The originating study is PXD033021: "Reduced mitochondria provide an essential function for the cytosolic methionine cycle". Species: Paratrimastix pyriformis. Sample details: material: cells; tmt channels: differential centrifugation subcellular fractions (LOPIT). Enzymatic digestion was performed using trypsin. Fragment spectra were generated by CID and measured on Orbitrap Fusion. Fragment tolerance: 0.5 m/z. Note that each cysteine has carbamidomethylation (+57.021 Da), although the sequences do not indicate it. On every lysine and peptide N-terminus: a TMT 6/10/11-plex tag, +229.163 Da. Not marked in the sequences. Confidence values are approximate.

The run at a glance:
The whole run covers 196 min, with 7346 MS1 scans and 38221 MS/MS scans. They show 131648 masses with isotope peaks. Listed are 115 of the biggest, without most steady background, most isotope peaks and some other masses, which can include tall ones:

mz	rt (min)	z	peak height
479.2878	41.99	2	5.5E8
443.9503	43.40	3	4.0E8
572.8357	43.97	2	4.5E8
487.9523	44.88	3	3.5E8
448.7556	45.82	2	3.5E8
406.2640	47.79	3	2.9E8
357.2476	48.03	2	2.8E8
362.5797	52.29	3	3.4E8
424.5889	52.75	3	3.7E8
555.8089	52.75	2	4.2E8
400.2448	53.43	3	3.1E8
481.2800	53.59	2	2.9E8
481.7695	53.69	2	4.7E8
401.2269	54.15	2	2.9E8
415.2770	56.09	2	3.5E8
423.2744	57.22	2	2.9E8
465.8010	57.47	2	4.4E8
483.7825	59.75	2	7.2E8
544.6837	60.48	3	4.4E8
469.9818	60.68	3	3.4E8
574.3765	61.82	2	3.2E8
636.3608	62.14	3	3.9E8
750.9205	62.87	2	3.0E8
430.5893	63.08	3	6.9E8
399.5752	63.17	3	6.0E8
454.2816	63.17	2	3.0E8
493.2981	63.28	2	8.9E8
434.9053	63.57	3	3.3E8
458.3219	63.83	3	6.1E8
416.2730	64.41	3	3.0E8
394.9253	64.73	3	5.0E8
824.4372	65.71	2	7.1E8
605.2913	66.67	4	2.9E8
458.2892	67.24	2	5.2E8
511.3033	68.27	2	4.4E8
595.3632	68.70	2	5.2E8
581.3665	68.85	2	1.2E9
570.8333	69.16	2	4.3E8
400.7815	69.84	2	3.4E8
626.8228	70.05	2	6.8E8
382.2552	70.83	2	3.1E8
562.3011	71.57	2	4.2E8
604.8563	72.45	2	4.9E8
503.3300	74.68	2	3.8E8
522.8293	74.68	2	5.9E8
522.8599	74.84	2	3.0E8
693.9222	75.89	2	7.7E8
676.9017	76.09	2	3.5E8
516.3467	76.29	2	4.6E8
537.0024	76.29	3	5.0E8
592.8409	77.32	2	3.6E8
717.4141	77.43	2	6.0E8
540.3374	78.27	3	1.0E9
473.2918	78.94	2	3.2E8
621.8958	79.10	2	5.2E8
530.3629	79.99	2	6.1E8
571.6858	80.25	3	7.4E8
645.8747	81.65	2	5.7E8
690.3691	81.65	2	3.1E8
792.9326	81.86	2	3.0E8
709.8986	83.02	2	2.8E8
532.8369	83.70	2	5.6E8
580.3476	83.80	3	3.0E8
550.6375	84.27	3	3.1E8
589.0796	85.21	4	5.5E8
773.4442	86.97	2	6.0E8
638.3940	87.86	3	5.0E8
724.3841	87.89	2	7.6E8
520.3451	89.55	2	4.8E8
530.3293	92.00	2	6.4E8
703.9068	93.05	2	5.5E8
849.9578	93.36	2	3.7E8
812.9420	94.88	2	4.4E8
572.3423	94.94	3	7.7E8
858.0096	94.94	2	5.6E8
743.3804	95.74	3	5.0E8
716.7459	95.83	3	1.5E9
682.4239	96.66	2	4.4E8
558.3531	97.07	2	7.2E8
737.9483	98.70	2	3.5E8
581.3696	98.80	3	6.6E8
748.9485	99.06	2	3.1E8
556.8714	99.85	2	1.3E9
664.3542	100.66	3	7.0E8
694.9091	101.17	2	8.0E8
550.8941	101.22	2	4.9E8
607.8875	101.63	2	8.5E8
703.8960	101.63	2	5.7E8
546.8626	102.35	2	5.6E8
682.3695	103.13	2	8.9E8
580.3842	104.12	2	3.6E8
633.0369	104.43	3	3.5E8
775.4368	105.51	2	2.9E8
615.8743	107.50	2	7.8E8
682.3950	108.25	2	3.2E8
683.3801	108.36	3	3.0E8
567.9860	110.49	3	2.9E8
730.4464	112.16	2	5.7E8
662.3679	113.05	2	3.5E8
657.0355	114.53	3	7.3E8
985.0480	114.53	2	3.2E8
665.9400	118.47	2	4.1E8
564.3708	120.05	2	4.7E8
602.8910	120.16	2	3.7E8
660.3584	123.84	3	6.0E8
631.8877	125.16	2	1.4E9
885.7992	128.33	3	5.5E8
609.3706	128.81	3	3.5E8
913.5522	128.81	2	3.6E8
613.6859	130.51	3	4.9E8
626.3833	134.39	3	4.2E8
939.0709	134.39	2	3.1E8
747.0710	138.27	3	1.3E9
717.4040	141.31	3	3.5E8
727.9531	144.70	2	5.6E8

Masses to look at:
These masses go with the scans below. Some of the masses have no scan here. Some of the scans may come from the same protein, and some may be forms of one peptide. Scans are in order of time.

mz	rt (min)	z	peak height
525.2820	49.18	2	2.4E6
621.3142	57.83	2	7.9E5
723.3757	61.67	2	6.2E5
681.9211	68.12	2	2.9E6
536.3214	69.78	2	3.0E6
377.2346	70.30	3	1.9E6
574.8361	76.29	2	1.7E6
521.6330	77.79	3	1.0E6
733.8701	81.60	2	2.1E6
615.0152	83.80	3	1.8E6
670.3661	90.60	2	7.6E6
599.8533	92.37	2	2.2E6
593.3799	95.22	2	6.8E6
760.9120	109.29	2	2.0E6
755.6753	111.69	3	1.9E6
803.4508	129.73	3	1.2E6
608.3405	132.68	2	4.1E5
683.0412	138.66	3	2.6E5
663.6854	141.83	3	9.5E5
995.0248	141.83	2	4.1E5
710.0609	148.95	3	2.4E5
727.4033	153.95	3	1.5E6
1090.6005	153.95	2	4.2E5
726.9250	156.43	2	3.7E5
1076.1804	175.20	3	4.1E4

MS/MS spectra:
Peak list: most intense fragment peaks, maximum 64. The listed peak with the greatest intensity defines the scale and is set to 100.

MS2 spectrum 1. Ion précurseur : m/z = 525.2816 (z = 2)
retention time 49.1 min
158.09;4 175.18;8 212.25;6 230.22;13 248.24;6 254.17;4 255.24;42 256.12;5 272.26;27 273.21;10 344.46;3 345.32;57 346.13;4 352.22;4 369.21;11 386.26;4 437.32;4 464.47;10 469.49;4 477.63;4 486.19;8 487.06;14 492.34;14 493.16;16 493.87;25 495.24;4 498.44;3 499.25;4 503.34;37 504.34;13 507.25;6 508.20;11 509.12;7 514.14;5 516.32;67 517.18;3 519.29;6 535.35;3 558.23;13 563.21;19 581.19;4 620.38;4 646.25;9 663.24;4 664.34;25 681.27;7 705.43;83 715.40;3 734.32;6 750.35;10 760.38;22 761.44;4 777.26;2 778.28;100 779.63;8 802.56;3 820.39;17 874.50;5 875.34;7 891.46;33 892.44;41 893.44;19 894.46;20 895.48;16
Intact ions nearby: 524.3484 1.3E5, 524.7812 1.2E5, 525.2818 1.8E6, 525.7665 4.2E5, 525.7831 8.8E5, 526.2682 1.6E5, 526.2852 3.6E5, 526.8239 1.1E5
Leading candidate: DFATNPR (confident)
Peak labels: {"y1-NH3": 158.09, "y1": 175.18, "y2-H2O": 254.17, "y2": 272.26, "b1": 345.32, "y3-NH3": 369.21, "y3": 386.26, "y4": 487.06, "b2": 492.34, "precursor-H2O++": 516.32, "a3": 535.35, "y5": 558.23, "b3": 563.21, "b4-H2O": 646.25, "b4": 664.34, "y6": 705.43, "a5": 750.35, "b5-H2O": 760.38, "b5": 778.28, "b6": 875.34}

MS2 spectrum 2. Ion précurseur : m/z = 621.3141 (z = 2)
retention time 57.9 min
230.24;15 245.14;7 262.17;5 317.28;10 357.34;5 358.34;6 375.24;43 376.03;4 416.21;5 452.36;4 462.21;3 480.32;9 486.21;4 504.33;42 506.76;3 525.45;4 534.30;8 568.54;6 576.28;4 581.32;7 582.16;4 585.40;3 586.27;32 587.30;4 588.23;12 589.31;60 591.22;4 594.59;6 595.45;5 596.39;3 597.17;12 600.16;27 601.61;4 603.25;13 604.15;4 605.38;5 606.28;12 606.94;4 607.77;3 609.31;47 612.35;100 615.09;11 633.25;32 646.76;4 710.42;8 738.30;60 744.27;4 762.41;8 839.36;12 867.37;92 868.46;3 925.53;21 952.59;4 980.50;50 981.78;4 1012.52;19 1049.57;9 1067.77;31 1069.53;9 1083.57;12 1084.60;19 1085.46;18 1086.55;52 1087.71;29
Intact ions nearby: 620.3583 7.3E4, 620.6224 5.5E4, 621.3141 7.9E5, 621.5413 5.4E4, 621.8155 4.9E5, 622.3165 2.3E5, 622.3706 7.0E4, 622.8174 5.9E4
Leading candidate: SYEEELSR (confident)
Peak labels: {"y2-NH3": 245.14, "y2": 262.17, "b1 or y5++": 317.28, "y3": 375.24, "a2": 452.36, "b2-H2O": 462.21, "b2": 480.32, "y4-H2O": 486.21, "y4": 504.33, "a3": 581.32, "b3-H2O": 591.22, "b3": 609.31, "precursor-H2O++": 612.35, "y5": 633.25, "b4": 738.30, "y6-H2O": 744.27, "y6": 762.41, "a5": 839.36, "b5": 867.37, "b5 M+1": 868.46, "y7": 925.53, "a6": 952.59, "b6": 980.50, "b7-H2O": 1049.57}

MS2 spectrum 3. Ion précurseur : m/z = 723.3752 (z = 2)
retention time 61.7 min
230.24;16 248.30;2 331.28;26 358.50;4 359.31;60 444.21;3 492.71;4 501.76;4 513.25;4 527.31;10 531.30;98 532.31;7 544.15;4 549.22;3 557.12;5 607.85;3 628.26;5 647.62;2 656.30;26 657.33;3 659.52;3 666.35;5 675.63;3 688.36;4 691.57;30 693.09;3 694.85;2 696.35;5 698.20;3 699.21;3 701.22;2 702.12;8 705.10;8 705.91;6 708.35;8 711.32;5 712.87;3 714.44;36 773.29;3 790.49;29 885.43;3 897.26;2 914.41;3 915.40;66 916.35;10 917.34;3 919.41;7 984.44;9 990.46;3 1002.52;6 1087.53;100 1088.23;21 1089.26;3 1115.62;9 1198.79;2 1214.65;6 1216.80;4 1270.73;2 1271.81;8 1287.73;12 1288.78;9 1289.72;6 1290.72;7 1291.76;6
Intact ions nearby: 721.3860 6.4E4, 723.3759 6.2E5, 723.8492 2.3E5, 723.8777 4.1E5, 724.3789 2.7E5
Leading candidate: EPAEGSDSLVGR (confident)
Peak labels: {"y3 or a1": 331.28, "b1": 359.31, "y4": 444.21, "b3": 527.31, "y5": 531.30, "y5 M+1": 532.31, "b4": 656.30, "b4 M+1": 657.33, "precursor-H2O++": 714.44, "y8": 790.49, "b7": 915.40, "b7 M+1": 916.35, "y9": 919.41, "b8-H2O": 984.44, "y10": 990.46, "b8": 1002.52, "y11": 1087.53, "b9": 1115.62, "b10": 1214.65, "b11": 1271.81}

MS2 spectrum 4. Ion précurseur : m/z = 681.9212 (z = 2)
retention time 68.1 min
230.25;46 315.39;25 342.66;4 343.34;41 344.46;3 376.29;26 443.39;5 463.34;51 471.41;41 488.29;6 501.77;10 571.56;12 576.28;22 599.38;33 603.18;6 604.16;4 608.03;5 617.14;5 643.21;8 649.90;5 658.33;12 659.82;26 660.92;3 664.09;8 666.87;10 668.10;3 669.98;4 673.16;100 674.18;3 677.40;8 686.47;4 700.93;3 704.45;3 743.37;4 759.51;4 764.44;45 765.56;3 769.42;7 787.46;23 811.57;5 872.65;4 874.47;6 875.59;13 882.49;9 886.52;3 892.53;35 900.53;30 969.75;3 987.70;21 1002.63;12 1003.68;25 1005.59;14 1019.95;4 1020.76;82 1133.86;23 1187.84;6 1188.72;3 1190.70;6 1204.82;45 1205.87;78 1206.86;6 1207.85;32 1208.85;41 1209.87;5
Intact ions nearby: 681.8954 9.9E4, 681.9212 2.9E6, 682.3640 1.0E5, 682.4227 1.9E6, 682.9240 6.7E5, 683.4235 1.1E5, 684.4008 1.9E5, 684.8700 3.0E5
Leading candidate: IQQSTLSK (confident)
Peak labels: {"a1": 315.39, "b1": 343.34, "y1": 376.29, "a2": 443.39, "y2": 463.34, "b2": 471.41, "y7-H2O++": 501.77, "y3": 576.28, "b3": 599.38, "a4": 658.33, "precursor-H2O++": 673.16, "y4": 677.40, "b4": 686.47, "a5": 759.51, "y5": 764.44, "y5 M+1": 765.56, "b5-H2O": 769.42, "b5": 787.46, "a6": 872.65, "y6-H2O": 874.47, "y6-NH3": 875.59, "b6-H2O": 882.49, "y6": 892.53, "b6": 900.53, "b7": 987.70, "y7-H2O": 1002.63, "y7": 1020.76}

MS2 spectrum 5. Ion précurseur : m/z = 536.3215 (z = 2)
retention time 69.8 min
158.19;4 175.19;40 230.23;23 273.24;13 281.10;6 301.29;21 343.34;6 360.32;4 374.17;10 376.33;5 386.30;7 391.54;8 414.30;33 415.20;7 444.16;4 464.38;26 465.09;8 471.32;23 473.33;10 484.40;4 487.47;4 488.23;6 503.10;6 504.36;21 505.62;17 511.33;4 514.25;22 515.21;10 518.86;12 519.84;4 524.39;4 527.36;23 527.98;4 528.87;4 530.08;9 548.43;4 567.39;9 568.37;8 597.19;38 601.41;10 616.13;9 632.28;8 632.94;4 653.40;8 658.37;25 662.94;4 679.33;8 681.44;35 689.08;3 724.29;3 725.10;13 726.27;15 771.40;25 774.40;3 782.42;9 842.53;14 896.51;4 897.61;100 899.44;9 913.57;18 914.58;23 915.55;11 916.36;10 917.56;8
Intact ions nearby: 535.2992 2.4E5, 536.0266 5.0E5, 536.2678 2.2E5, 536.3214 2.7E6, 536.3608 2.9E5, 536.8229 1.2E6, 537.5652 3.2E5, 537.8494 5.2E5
Leading candidate: ALGPITDR (confident)
Peak labels: {"y1-NH3": 158.19, "y1": 175.19, "a1": 273.24, "b1 or y5++": 301.29, "y3-NH3": 374.17, "b2": 414.30, "b2 M+1": 415.20, "b3": 471.32, "y4": 504.36, "precursor-H2O++": 527.36, "b4": 568.37, "y5": 601.41, "y6": 658.37, "b5": 681.44, "y7": 771.40, "b6": 782.42, "b7": 897.61}

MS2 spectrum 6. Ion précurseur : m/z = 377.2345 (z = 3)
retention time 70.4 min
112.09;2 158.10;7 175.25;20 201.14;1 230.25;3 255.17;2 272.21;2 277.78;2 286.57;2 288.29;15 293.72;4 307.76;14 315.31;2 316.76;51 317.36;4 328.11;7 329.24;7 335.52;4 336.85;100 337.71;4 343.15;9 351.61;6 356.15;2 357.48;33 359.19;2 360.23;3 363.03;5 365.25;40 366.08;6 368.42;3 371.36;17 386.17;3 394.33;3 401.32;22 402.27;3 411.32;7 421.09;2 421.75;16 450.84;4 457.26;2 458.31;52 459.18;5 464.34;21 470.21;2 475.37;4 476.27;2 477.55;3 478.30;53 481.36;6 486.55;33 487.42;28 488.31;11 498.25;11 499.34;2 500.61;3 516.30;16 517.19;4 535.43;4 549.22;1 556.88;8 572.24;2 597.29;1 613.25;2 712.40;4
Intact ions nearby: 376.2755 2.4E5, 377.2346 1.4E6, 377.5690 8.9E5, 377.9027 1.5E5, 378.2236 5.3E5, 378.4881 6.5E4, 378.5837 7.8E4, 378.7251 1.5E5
Leading candidate: LDRDLIR (possible); alternatively LDRDLLR (possible)
The I/L forms fit the peaks equally well.
Peak labels (first sequence): {"y1-NH3": 158.10, "y1": 175.25, "y2": 288.29, "b3++": 307.76, "y5++": 336.85, "b1": 343.15, "b4++": 365.25, "precursor-H2O+++": 371.36, "y6++": 394.33, "y3": 401.32, "y3 M+1": 402.27, "b5++": 421.75, "b2": 458.31, "b2 M+1": 459.18, "b6++": 478.30, "y4": 516.30, "y4 M+1": 517.19}

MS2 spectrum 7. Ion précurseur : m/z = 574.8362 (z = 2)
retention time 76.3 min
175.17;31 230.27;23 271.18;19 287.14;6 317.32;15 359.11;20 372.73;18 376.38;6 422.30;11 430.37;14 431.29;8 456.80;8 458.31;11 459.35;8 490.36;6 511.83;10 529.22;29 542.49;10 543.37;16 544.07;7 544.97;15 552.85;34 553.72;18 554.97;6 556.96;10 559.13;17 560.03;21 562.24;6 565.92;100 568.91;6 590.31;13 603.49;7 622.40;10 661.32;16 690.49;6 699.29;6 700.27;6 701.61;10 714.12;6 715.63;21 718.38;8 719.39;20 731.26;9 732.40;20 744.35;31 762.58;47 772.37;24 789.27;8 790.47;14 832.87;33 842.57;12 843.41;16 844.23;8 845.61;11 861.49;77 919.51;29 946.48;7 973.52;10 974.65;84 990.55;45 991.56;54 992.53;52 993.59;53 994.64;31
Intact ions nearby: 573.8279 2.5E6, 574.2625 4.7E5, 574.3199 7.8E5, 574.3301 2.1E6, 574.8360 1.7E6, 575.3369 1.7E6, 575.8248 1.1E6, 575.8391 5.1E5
Leading candidate: SLCATVLR (confident)
Peak labels: {"y1": 175.17, "b1": 317.32, "b2": 430.37, "a3": 562.24, "precursor-H2O++": 565.92, "b3": 590.31, "b4": 661.32, "y6": 719.39, "b5": 762.58, "b6": 861.49, "b7": 974.65}

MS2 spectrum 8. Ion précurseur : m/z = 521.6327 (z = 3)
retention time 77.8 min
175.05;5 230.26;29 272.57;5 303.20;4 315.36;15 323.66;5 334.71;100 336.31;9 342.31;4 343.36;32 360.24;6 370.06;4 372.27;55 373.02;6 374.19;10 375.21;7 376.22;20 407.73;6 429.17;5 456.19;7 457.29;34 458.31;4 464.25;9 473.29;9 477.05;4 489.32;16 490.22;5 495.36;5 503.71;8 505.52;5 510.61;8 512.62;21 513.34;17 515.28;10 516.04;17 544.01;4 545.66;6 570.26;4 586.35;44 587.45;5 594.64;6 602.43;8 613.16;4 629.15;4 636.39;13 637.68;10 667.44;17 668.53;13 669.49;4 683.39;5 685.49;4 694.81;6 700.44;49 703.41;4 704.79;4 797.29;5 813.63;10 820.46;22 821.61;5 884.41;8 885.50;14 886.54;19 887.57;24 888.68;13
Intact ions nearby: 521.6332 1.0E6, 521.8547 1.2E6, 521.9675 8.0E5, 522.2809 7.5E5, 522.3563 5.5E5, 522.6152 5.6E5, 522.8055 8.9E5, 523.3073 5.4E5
Leading candidate: IREDAIYLANR (probable)
Peak labels: {"y1": 175.05, "b1": 343.36, "y3": 360.24, "b4++": 372.27, "b6++": 464.25, "y4": 473.29, "precursor-H2O+++": 516.04, "y5": 636.39, "y7": 820.46, "y7 M+1": 821.61}

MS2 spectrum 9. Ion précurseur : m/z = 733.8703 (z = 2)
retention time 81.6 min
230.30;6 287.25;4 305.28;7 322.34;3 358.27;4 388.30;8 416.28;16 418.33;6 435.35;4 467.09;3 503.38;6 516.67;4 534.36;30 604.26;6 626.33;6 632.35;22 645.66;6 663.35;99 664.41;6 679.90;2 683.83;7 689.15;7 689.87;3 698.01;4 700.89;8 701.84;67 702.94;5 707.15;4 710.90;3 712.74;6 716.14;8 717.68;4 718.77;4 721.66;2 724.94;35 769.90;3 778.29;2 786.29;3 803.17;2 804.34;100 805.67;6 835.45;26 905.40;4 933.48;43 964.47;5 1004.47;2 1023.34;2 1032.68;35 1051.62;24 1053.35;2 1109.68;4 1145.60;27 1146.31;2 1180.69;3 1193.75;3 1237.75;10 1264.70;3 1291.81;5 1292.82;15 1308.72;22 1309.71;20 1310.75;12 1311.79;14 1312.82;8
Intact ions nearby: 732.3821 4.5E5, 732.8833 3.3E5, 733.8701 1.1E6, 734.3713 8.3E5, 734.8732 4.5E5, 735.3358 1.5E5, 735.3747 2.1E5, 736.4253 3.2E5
Leading candidate: GESEGDEVLFR (confident)
Peak labels: {"b1": 287.25, "y2-NH3": 305.28, "y2": 322.34, "a2": 388.30, "b2": 416.28, "y3": 435.35, "b3": 503.38, "y4": 534.36, "a4": 604.26, "b4": 632.35, "y5": 663.35, "y5 M+1": 664.41, "precursor-H2O++": 724.94, "b6-H2O": 786.29, "b6": 804.34, "y7": 835.45, "a7": 905.40, "b7": 933.48, "y8": 964.47, "a8": 1004.47, "b8": 1032.68, "y9": 1051.62, "b9": 1145.60, "y10": 1180.69, "a10": 1264.70, "b10": 1292.82}

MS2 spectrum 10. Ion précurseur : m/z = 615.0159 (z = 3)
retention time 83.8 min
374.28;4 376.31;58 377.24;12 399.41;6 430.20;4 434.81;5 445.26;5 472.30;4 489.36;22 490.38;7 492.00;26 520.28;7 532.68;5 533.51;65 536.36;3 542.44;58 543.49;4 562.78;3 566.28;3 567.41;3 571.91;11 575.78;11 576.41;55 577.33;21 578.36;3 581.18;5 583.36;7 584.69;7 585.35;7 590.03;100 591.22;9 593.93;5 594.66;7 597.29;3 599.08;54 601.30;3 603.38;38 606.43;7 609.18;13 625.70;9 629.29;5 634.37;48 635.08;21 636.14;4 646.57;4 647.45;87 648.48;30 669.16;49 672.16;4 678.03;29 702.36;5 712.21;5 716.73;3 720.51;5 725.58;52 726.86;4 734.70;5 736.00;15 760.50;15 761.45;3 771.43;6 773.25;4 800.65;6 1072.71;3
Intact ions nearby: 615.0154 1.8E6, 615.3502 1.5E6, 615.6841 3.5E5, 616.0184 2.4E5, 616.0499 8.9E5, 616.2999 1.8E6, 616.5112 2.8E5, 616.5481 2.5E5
Leading candidate: LSHDDANTIASLK (confident)
Peak labels: {"y1": 376.31, "y1 M+1": 377.24, "b6++": 434.81, "y2": 489.36, "y2 M+1": 490.38, "b7++": 492.00, "b8-H2O++": 533.51, "b8++": 542.44, "y3": 576.41, "y3 M+1": 577.33, "b9-H2O++": 590.03, "b9++": 599.08, "precursor-H2O+++": 609.18, "b10++": 634.37, "y4": 647.45, "y4 M+1": 648.48, "b11++": 678.03, "b12-H2O++": 725.58, "y5": 760.50, "y5 M+1": 761.45}

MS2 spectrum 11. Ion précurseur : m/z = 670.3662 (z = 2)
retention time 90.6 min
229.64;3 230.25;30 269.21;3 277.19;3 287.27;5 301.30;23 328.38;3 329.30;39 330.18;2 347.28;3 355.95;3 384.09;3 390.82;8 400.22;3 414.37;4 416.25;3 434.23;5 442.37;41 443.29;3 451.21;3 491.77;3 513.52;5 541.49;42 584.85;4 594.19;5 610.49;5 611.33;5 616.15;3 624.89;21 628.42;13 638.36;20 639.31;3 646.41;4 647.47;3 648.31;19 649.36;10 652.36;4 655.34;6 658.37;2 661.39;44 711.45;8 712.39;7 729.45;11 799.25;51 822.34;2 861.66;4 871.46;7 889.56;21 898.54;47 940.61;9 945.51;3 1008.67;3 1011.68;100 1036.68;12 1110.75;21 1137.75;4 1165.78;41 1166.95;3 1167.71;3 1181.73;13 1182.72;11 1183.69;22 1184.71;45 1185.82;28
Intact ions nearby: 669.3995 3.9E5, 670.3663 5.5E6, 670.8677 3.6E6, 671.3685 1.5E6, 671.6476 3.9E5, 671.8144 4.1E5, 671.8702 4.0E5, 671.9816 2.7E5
Leading candidate: VLVSTCFER (confident)
Peak labels: {"y2-NH3": 287.27, "a1": 301.30, "b1": 329.30, "y6++": 400.22, "a2": 414.37, "y3-NH3": 434.23, "b2": 442.37, "b2 M+1": 443.29, "y3": 451.21, "a3": 513.52, "b3": 541.49, "y4-NH3": 594.19, "b4-H2O": 610.49, "b4": 628.42, "precursor-H2O++": 661.39, "b5-H2O": 711.45, "b5": 729.45, "y6": 799.25, "a6": 861.66, "b6-H2O": 871.46, "b6": 889.56, "y7": 898.54, "a7": 1008.67, "y8": 1011.68, "b7": 1036.68, "a8": 1137.75, "b8": 1165.78, "b8 M+1": 1166.95}

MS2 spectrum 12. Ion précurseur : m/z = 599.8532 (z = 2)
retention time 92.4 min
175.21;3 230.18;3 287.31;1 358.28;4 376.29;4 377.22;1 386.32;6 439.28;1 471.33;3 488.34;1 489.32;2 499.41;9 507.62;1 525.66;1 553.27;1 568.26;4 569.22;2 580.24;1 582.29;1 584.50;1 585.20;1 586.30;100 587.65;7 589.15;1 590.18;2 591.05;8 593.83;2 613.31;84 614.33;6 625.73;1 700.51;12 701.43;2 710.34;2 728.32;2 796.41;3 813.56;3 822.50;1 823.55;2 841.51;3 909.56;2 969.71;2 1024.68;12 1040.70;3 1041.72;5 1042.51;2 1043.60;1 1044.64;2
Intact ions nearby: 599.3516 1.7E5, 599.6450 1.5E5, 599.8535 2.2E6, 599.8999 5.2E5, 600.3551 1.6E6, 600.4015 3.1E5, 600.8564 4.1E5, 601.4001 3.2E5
Leading candidate: QLDPLLDR (confident)
Peak labels: {"y1": 175.21, "b1": 358.28, "y3-NH3": 386.32, "b2": 471.33, "y4-NH3": 499.41, "b3-H2O": 568.26, "b3": 586.30, "precursor-H2O++": 591.05, "y5": 613.31, "y5 M+1": 614.33, "b5": 796.41, "y7": 841.51, "b6": 909.56, "b7": 1024.68}

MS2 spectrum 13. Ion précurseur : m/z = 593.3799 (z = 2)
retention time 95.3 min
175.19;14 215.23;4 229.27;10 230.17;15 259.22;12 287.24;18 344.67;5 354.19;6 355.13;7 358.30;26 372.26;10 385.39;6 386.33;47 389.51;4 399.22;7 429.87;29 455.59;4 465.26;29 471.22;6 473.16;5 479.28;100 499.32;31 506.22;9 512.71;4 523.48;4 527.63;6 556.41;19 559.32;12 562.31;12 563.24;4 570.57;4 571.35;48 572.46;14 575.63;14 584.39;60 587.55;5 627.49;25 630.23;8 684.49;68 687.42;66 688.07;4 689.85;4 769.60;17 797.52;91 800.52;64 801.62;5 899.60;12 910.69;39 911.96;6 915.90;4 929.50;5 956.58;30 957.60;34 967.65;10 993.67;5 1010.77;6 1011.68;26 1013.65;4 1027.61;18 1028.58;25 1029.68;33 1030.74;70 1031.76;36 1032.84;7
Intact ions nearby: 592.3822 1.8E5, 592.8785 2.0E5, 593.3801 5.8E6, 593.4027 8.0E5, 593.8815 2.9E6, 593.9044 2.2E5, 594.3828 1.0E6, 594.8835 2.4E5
Leading candidate: GVIGAGILTR (confident)
Peak labels: {"y1": 175.19, "a1 or y2-NH3": 259.22, "b1": 287.24, "a2": 358.30, "y3-NH3": 372.26, "b2": 386.33, "b3": 499.32, "b4": 556.41, "y5": 559.32, "precursor-H2O++": 584.39, "b5": 627.49, "b6": 684.49, "y7": 687.42, "b7": 797.52, "y8": 800.52, "y8 M+1": 801.62, "y9": 899.60, "b8": 910.69, "b9-H2O": 993.67, "b9": 1011.68}

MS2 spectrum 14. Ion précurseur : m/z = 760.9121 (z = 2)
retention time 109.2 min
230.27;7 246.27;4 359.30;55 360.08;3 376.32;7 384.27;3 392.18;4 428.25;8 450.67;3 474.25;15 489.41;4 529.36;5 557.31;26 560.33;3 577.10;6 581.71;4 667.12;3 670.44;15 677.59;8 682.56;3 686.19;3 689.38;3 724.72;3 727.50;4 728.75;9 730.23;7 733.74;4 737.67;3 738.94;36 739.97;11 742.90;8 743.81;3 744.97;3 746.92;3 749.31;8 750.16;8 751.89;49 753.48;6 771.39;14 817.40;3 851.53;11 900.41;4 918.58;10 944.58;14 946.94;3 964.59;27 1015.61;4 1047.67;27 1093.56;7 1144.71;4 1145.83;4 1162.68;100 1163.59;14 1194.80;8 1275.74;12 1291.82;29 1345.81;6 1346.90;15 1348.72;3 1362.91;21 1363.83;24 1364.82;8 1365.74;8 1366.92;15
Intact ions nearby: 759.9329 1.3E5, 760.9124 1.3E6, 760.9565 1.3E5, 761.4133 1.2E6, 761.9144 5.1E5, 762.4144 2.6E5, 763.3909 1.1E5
Leading candidate: PTELTFEDIAR (confident)
Peak labels: {"y2": 246.27, "y3": 359.30, "b2": 428.25, "y4": 474.25, "a3": 529.36, "b3": 557.31, "b4": 670.44, "precursor-H2O++": 751.89, "b5-H2O": 753.48, "b5": 771.39, "y7": 851.53, "b6": 918.58, "y8": 964.59, "b7": 1047.67, "y9": 1093.56, "b8-H2O": 1144.71, "b8-H2O M+1": 1145.83, "b8": 1162.68, "b8 M+1": 1163.59, "y10": 1194.80, "b9": 1275.74, "b10": 1346.90}

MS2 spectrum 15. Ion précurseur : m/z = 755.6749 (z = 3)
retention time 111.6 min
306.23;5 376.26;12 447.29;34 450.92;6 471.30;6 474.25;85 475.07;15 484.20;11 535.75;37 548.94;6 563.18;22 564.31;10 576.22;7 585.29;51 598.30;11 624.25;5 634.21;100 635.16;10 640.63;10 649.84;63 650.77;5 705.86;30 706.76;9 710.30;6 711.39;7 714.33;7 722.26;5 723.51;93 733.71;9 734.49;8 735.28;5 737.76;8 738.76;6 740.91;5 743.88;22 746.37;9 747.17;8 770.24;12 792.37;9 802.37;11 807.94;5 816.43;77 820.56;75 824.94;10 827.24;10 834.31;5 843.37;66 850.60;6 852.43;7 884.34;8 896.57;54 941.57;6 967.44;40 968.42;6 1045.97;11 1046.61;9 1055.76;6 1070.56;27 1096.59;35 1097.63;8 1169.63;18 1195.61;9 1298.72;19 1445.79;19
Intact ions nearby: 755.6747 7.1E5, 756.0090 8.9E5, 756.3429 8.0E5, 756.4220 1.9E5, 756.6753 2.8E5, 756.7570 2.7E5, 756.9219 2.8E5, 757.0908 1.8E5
Leading candidate: GCPPEGGGEVEFWCPAMR (confident)
Peak labels: {"y2": 306.23, "b2": 447.29, "y4": 474.25, "y4 M+1": 475.07, "y7++": 484.20, "b9++": 535.75, "y8++": 548.94, "b10++": 585.29, "y9++": 598.30, "y5": 634.21, "y5 M+1": 635.16, "b11++": 649.84, "b12-H2O++": 714.33, "b12++": 723.51, "b5": 770.24, "y6-H2O": 802.37, "b13++": 816.43, "y6": 820.56, "b6": 827.24, "y15-H2O++": 852.43, "b7": 884.34, "b14++": 896.57, "b8": 941.57, "y7": 967.44, "y7 M+1": 968.42, "b17++": 1045.97, "b9": 1070.56, "y8": 1096.59, "y8 M+1": 1097.63, "b10": 1169.63, "y9": 1195.61, "b11": 1298.72, "b12": 1445.79}

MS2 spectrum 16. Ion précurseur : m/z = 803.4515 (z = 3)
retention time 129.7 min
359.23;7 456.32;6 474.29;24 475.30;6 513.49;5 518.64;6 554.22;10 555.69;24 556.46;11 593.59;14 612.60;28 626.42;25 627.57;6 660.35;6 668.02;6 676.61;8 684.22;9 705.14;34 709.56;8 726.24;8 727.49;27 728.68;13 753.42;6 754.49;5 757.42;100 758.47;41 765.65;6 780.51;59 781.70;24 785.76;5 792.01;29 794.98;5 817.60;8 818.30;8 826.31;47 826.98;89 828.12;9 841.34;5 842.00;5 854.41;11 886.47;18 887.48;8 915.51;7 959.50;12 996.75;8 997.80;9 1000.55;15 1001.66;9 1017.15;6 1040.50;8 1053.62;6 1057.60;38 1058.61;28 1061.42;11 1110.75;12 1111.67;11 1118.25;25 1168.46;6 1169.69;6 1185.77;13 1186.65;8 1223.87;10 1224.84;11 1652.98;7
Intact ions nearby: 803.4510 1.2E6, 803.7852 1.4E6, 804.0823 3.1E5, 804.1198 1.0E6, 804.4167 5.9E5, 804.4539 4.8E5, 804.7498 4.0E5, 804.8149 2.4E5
Leading candidate: LLGITAPTGGLQGNEPSVDAIR (confident)
Peak labels: {"y3": 359.23, "y4": 474.29, "y4 M+1": 475.30, "b3": 513.49, "y11++": 593.59, "b11++": 612.60, "b4": 626.42, "b4 M+1": 627.57, "y6": 660.35, "b12++": 676.61, "b13++": 705.14, "b5-H2O": 709.56, "b5": 727.49, "b5 M+1": 728.68, "y7": 757.42, "y7 M+1": 758.47, "b6-H2O": 780.51, "b6-H2O M+1": 781.70, "b15-H2O++": 817.60, "b15++": 826.31, "y17++": 841.34, "y8": 886.47, "y8 M+1": 887.48, "b8": 996.75, "y9": 1000.55, "y9 M+1": 1001.66, "y10-NH3": 1040.50, "b9": 1053.62, "y10": 1057.60, "y10 M+1": 1058.61, "b20++": 1061.42, "b10": 1110.75, "b10 M+1": 1111.67, "b11": 1223.87}

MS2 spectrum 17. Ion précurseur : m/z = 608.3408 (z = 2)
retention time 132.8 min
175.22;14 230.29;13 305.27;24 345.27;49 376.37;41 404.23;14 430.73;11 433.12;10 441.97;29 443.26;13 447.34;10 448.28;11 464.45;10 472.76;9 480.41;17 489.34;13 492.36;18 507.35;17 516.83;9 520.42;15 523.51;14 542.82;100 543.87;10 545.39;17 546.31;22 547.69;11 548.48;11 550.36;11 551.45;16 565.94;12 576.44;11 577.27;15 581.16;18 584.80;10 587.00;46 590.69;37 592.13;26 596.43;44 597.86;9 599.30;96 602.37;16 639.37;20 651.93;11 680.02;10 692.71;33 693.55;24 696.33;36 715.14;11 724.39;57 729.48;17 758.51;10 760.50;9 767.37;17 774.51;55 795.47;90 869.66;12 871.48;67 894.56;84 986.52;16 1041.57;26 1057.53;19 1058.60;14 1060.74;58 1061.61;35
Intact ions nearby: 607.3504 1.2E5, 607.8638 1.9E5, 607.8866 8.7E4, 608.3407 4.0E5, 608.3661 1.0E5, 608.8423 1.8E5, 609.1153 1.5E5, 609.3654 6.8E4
Leading candidate: DFFGVVFR (confident)
Peak labels: {"y1": 175.22, "b1": 345.27, "y3-NH3": 404.23, "b2": 492.36, "y4": 520.42, "y5": 577.27, "precursor-H2O++": 599.30, "b3": 639.37, "b4": 696.33, "y6": 724.39, "b5": 795.47, "y7": 871.48, "b6": 894.56, "b7": 1041.57}

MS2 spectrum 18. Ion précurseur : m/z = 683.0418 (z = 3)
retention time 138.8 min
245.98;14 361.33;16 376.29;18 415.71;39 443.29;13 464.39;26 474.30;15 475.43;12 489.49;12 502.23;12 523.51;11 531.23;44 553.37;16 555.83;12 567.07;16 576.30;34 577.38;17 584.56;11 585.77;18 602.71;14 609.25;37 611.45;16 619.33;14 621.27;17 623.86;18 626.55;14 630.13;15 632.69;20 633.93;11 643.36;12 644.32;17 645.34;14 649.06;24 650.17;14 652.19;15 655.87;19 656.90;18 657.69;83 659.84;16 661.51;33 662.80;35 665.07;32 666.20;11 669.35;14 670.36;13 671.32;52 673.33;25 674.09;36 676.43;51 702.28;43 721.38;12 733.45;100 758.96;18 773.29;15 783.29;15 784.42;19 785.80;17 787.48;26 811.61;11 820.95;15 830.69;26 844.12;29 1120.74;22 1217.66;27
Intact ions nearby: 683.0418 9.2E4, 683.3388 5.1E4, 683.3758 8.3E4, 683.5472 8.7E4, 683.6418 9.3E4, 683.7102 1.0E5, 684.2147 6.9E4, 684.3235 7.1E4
Leading candidate: SLFVGPPPSEYLGLDAR (confident)
Peak labels: {"y2": 245.98, "y3": 361.33, "y4": 474.30, "y5": 531.23, "y11++": 609.25, "y6": 644.32, "y12++": 657.69, "b4": 676.43, "b11++": 702.28, "b5": 733.45, "b12++": 758.96, "b13++": 787.48, "b6": 830.69, "b14++": 844.12, "y10": 1120.74, "y11": 1217.66}

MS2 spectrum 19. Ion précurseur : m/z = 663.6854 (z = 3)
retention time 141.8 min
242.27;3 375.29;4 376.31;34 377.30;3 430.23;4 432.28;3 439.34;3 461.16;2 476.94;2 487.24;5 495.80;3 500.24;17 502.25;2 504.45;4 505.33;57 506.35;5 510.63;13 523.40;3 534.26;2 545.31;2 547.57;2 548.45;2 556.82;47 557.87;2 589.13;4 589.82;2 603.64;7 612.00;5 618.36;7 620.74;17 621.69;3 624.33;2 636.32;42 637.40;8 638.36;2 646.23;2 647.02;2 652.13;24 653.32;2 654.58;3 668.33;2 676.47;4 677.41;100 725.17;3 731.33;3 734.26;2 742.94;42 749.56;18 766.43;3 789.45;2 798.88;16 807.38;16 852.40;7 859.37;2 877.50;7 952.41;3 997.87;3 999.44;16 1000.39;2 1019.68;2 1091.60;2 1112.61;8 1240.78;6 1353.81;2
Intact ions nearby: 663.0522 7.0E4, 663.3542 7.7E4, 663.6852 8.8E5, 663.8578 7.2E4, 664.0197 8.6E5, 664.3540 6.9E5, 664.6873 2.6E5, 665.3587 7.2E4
Leading candidate: DYETNFLQLMEK (confident)
Peak labels: {"y4++": 375.29, "y1": 376.31, "y1 M+1": 377.30, "y5++": 439.34, "y6++": 495.80, "b6++": 500.24, "y2": 505.33, "y2 M+1": 506.35, "b7++": 556.82, "b8-H2O++": 612.00, "y3-H2O": 618.36, "b8++": 620.74, "y3": 636.32, "b10++": 742.94, "y4": 749.56, "b11-H2O++ or b11-NH3++": 798.88, "b11++": 807.38, "b5": 852.40, "y5": 877.50, "b6": 999.44, "b6 M+1": 1000.39, "b7": 1112.61, "b9": 1353.81}

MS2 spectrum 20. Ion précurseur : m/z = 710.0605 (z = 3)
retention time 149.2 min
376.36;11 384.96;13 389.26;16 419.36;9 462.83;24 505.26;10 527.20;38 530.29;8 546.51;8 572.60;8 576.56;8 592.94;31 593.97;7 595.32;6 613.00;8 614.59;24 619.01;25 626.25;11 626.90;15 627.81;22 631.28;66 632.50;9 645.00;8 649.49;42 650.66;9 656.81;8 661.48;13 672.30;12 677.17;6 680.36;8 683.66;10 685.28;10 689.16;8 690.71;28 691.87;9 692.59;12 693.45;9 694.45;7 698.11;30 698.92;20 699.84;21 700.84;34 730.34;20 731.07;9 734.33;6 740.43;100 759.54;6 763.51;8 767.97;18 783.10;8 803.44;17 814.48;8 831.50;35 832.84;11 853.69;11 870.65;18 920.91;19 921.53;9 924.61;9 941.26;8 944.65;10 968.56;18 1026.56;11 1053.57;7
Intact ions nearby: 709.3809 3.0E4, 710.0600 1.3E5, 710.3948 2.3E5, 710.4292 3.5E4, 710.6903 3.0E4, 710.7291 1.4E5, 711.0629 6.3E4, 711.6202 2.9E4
Leading candidate: APVGDALAEMLTVNQTLR (confident)
Peak labels: {"y3": 389.26, "b9++": 527.20, "b10++": 592.94, "y5": 631.28, "b11++": 649.49, "b12++": 699.84, "y6 or y13++": 730.34, "b6": 740.43, "y7-NH3": 814.48, "y7": 831.50, "b15++": 870.65, "b16++": 920.91, "b8": 924.61, "y8": 944.65, "b17-H2O++": 968.56, "b9": 1053.57}

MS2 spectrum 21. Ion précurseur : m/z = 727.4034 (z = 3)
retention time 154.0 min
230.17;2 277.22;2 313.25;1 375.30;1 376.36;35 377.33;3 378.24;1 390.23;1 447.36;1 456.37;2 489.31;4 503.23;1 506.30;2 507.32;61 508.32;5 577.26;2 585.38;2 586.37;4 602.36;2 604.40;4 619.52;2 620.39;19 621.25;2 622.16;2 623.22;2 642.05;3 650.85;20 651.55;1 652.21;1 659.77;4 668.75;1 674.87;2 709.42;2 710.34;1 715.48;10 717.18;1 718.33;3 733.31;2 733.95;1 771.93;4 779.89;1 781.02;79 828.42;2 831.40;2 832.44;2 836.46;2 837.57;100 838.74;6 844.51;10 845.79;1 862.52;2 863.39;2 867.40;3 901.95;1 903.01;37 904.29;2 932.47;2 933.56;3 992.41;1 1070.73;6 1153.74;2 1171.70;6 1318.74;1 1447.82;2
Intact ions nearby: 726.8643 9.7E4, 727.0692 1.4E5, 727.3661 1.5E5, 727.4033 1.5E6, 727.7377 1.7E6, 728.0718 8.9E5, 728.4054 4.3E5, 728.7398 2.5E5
Leading candidate: LLEGSDPETFELLMK (confident)
Peak labels: {"y1": 376.36, "y1 M+1": 377.33, "y2-H2O": 489.31, "y2": 507.32, "y2 M+1": 508.32, "b3": 585.38, "b9++": 586.37, "y3": 620.39, "y3 M+1": 621.25, "b10-H2O++": 650.85, "y4-H2O or b11-H2O++": 715.48, "b12-H2O++": 771.93, "b12++": 781.02, "b13++": 837.57, "b6": 844.51, "b14++": 903.01, "b8": 1070.73, "b9": 1171.70}

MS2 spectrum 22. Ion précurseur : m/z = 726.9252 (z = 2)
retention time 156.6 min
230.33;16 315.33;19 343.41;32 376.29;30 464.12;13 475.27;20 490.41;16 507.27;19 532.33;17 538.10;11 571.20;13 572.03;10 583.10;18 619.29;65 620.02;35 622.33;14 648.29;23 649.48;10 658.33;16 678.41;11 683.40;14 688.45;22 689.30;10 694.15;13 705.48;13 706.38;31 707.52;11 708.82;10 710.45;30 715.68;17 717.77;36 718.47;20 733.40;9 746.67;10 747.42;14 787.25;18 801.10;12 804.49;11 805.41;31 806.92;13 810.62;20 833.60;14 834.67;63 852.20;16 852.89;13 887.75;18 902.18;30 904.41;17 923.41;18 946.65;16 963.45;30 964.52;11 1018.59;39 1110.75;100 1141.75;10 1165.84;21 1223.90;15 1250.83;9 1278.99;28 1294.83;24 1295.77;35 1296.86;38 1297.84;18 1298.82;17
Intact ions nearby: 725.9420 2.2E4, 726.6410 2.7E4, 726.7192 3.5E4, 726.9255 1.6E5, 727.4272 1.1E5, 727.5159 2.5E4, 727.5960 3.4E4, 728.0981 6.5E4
Leading candidate: LFESVVNFLR (confident)
Peak labels: {"a1": 315.33, "b1": 343.41, "b2": 490.41, "y4-NH3": 532.33, "b3": 619.29, "y5": 648.29, "y5 M+1": 649.48, "a4": 678.41, "b4-H2O": 688.45, "b4-H2O M+1": 689.30, "b4": 706.38, "b4 M+1": 707.52, "precursor-H2O++": 717.77, "y6": 747.42, "b5": 805.41, "y7": 834.67, "b6": 904.41, "y8": 963.45, "y8 M+1": 964.52, "b7": 1018.59, "y9": 1110.75, "b8": 1165.84}

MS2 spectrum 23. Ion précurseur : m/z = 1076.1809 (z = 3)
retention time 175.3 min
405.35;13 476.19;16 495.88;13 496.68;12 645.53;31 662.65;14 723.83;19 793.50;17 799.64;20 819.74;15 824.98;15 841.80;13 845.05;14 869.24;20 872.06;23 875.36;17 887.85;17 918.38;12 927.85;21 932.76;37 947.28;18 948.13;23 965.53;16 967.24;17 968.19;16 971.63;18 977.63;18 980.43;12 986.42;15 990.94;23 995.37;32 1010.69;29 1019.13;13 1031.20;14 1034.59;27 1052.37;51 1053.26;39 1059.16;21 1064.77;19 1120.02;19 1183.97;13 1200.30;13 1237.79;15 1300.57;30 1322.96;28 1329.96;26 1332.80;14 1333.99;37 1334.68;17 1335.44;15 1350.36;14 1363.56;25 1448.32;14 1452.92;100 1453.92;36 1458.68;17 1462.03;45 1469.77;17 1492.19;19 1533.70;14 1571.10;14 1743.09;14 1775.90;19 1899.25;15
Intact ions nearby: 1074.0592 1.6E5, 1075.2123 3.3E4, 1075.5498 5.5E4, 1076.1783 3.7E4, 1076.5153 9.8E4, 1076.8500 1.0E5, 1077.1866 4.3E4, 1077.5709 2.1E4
Leading candidate: LVFGFPTQVAYPSMMYLGDCDEAVMR (probable)
Peak labels: {"y3": 405.35, "y4": 476.19, "b10++": 645.53, "b5": 793.50, "y15++": 887.85, "y8": 995.37, "y9": 1052.37, "y9 M+1": 1053.26, "b11": 1452.92, "b11 M+1": 1453.92}

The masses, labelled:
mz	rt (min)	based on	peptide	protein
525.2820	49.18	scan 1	DFATNPR	Nuclear pore complex protein (A0ABQ8UJ38)
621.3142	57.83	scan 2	SYEEELSR	Coatomer subunit delta (A0ABQ8UPJ9)
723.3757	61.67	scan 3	EPAEGSDSLVGR	Nuclear pore complex protein (A0ABQ8UJ38)
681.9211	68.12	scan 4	IQQSTLSK	Cilia- and flagella-associated protein 58 (A0ABQ8UAD3)
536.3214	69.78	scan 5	ALGPITDR	Nuclear pore complex protein (A0ABQ8UJ38)
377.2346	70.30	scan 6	LDRDLIR (I or L uncertain)	Nuclear pore complex protein (A0ABQ8UJ38)
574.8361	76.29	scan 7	SLCATVLR	Nuclear pore complex protein (A0ABQ8UJ38)
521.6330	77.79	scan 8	IREDAIYLANR	Vacuolar protein sorting 45A (A0ABQ8UT32)
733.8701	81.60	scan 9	GESEGDEVLFR	Nuclear pore complex protein (A0ABQ8UJ38)
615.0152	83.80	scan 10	LSHDDANTIASLK	Cilia- and flagella-associated protein 58 (A0ABQ8UAD3)
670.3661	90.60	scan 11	VLVSTCFER	Coatomer subunit delta (A0ABQ8UPJ9)
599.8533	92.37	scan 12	QLDPLLDR	Nuclear pore complex protein (A0ABQ8UJ38)
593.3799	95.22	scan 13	GVIGAGILTR	Coatomer subunit delta (A0ABQ8UPJ9)
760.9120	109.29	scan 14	PTELTFEDIAR	NAD-dependent protein deacetylase Sirt2 (A0ABQ8UQV6)
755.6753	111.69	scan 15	GCPPEGGGEVEFWCPAMR	18S rRNA biogenesis protein (A0ABQ8UEM5)
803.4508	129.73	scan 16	LLGITAPTGGLQGNEPSVDAIR	18S rRNA biogenesis protein (A0ABQ8UEM5)
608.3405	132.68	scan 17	DFFGVVFR	18S rRNA biogenesis protein (A0ABQ8UEM5)
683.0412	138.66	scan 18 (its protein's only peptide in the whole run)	SLFVGPPPSEYLGLDAR	Exportin 5 (A0ABQ8UH65) (rests on one peptide)
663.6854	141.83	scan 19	DYETNFLQLMEK	18S rRNA biogenesis protein (A0ABQ8UEM5)
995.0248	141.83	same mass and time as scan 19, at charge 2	DYETNFLQLMEK	18S rRNA biogenesis protein (A0ABQ8UEM5)
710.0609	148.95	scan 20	APVGDALAEMLTVNQTLR	18S rRNA biogenesis protein (A0ABQ8UEM5)
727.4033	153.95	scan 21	LLEGSDPETFELLMK	Cilia- and flagella-associated protein 58 (A0ABQ8UAD3)
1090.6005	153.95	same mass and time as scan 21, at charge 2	LLEGSDPETFELLMK	Cilia- and flagella-associated protein 58 (A0ABQ8UAD3)
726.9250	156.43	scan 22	LFESVVNFLR	Vacuolar protein sorting 45A (A0ABQ8UT32)
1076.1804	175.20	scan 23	LVFGFPTQVAYPSMMYLGDCDEAVMR	NAD-dependent protein deacetylase Sirt2 (A0ABQ8UQV6)

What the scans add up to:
- Scans 1, 3, 5, 6, 7, 9 and 12: 7 peptides of Nuclear pore complex protein (PAPYR_5333, A0ABQ8UJ38). These scans cover residues 203-213, 535-542, 608-614, 767-774, 922-933, 1247-1253 and 1647-1654 of its 1685 residues.
- Scans 2, 11 and 13: 3 peptides of Coatomer subunit delta (PAPYR_2526, A0ABQ8UPJ9). These scans cover residues 2-11, 15-23 and 138-145 of its 287 residues.
- Scans 4, 10 and 21: 3 peptides of Cilia- and flagella-associated protein 58 (PAPYR_8556, A0ABQ8UAD3). These scans cover residues 105-117, 692-699 and 758-772 of its 910 residues.
- Scans 8 and 22: 2 peptides of Vacuolar protein sorting 45A (PAPYR_2712, A0ABQ8UT32). These scans cover residues 5-14 and 186-196 of its 991 residues.
- Scans 14 and 23: 2 peptides of NAD-dependent protein deacetylase Sirt2 (PAPYR_2119, A0ABQ8UQV6). These scans cover residues 20-30 and 266-291 of its 484 residues.
- Scans 15, 16, 17, 19 and 20: 5 peptides of 18S rRNA biogenesis protein (PAPYR_6717, A0ABQ8UEM5). These scans cover residues 40-51, 111-132, 156-173, 327-334 and 733-750 of its 979 residues.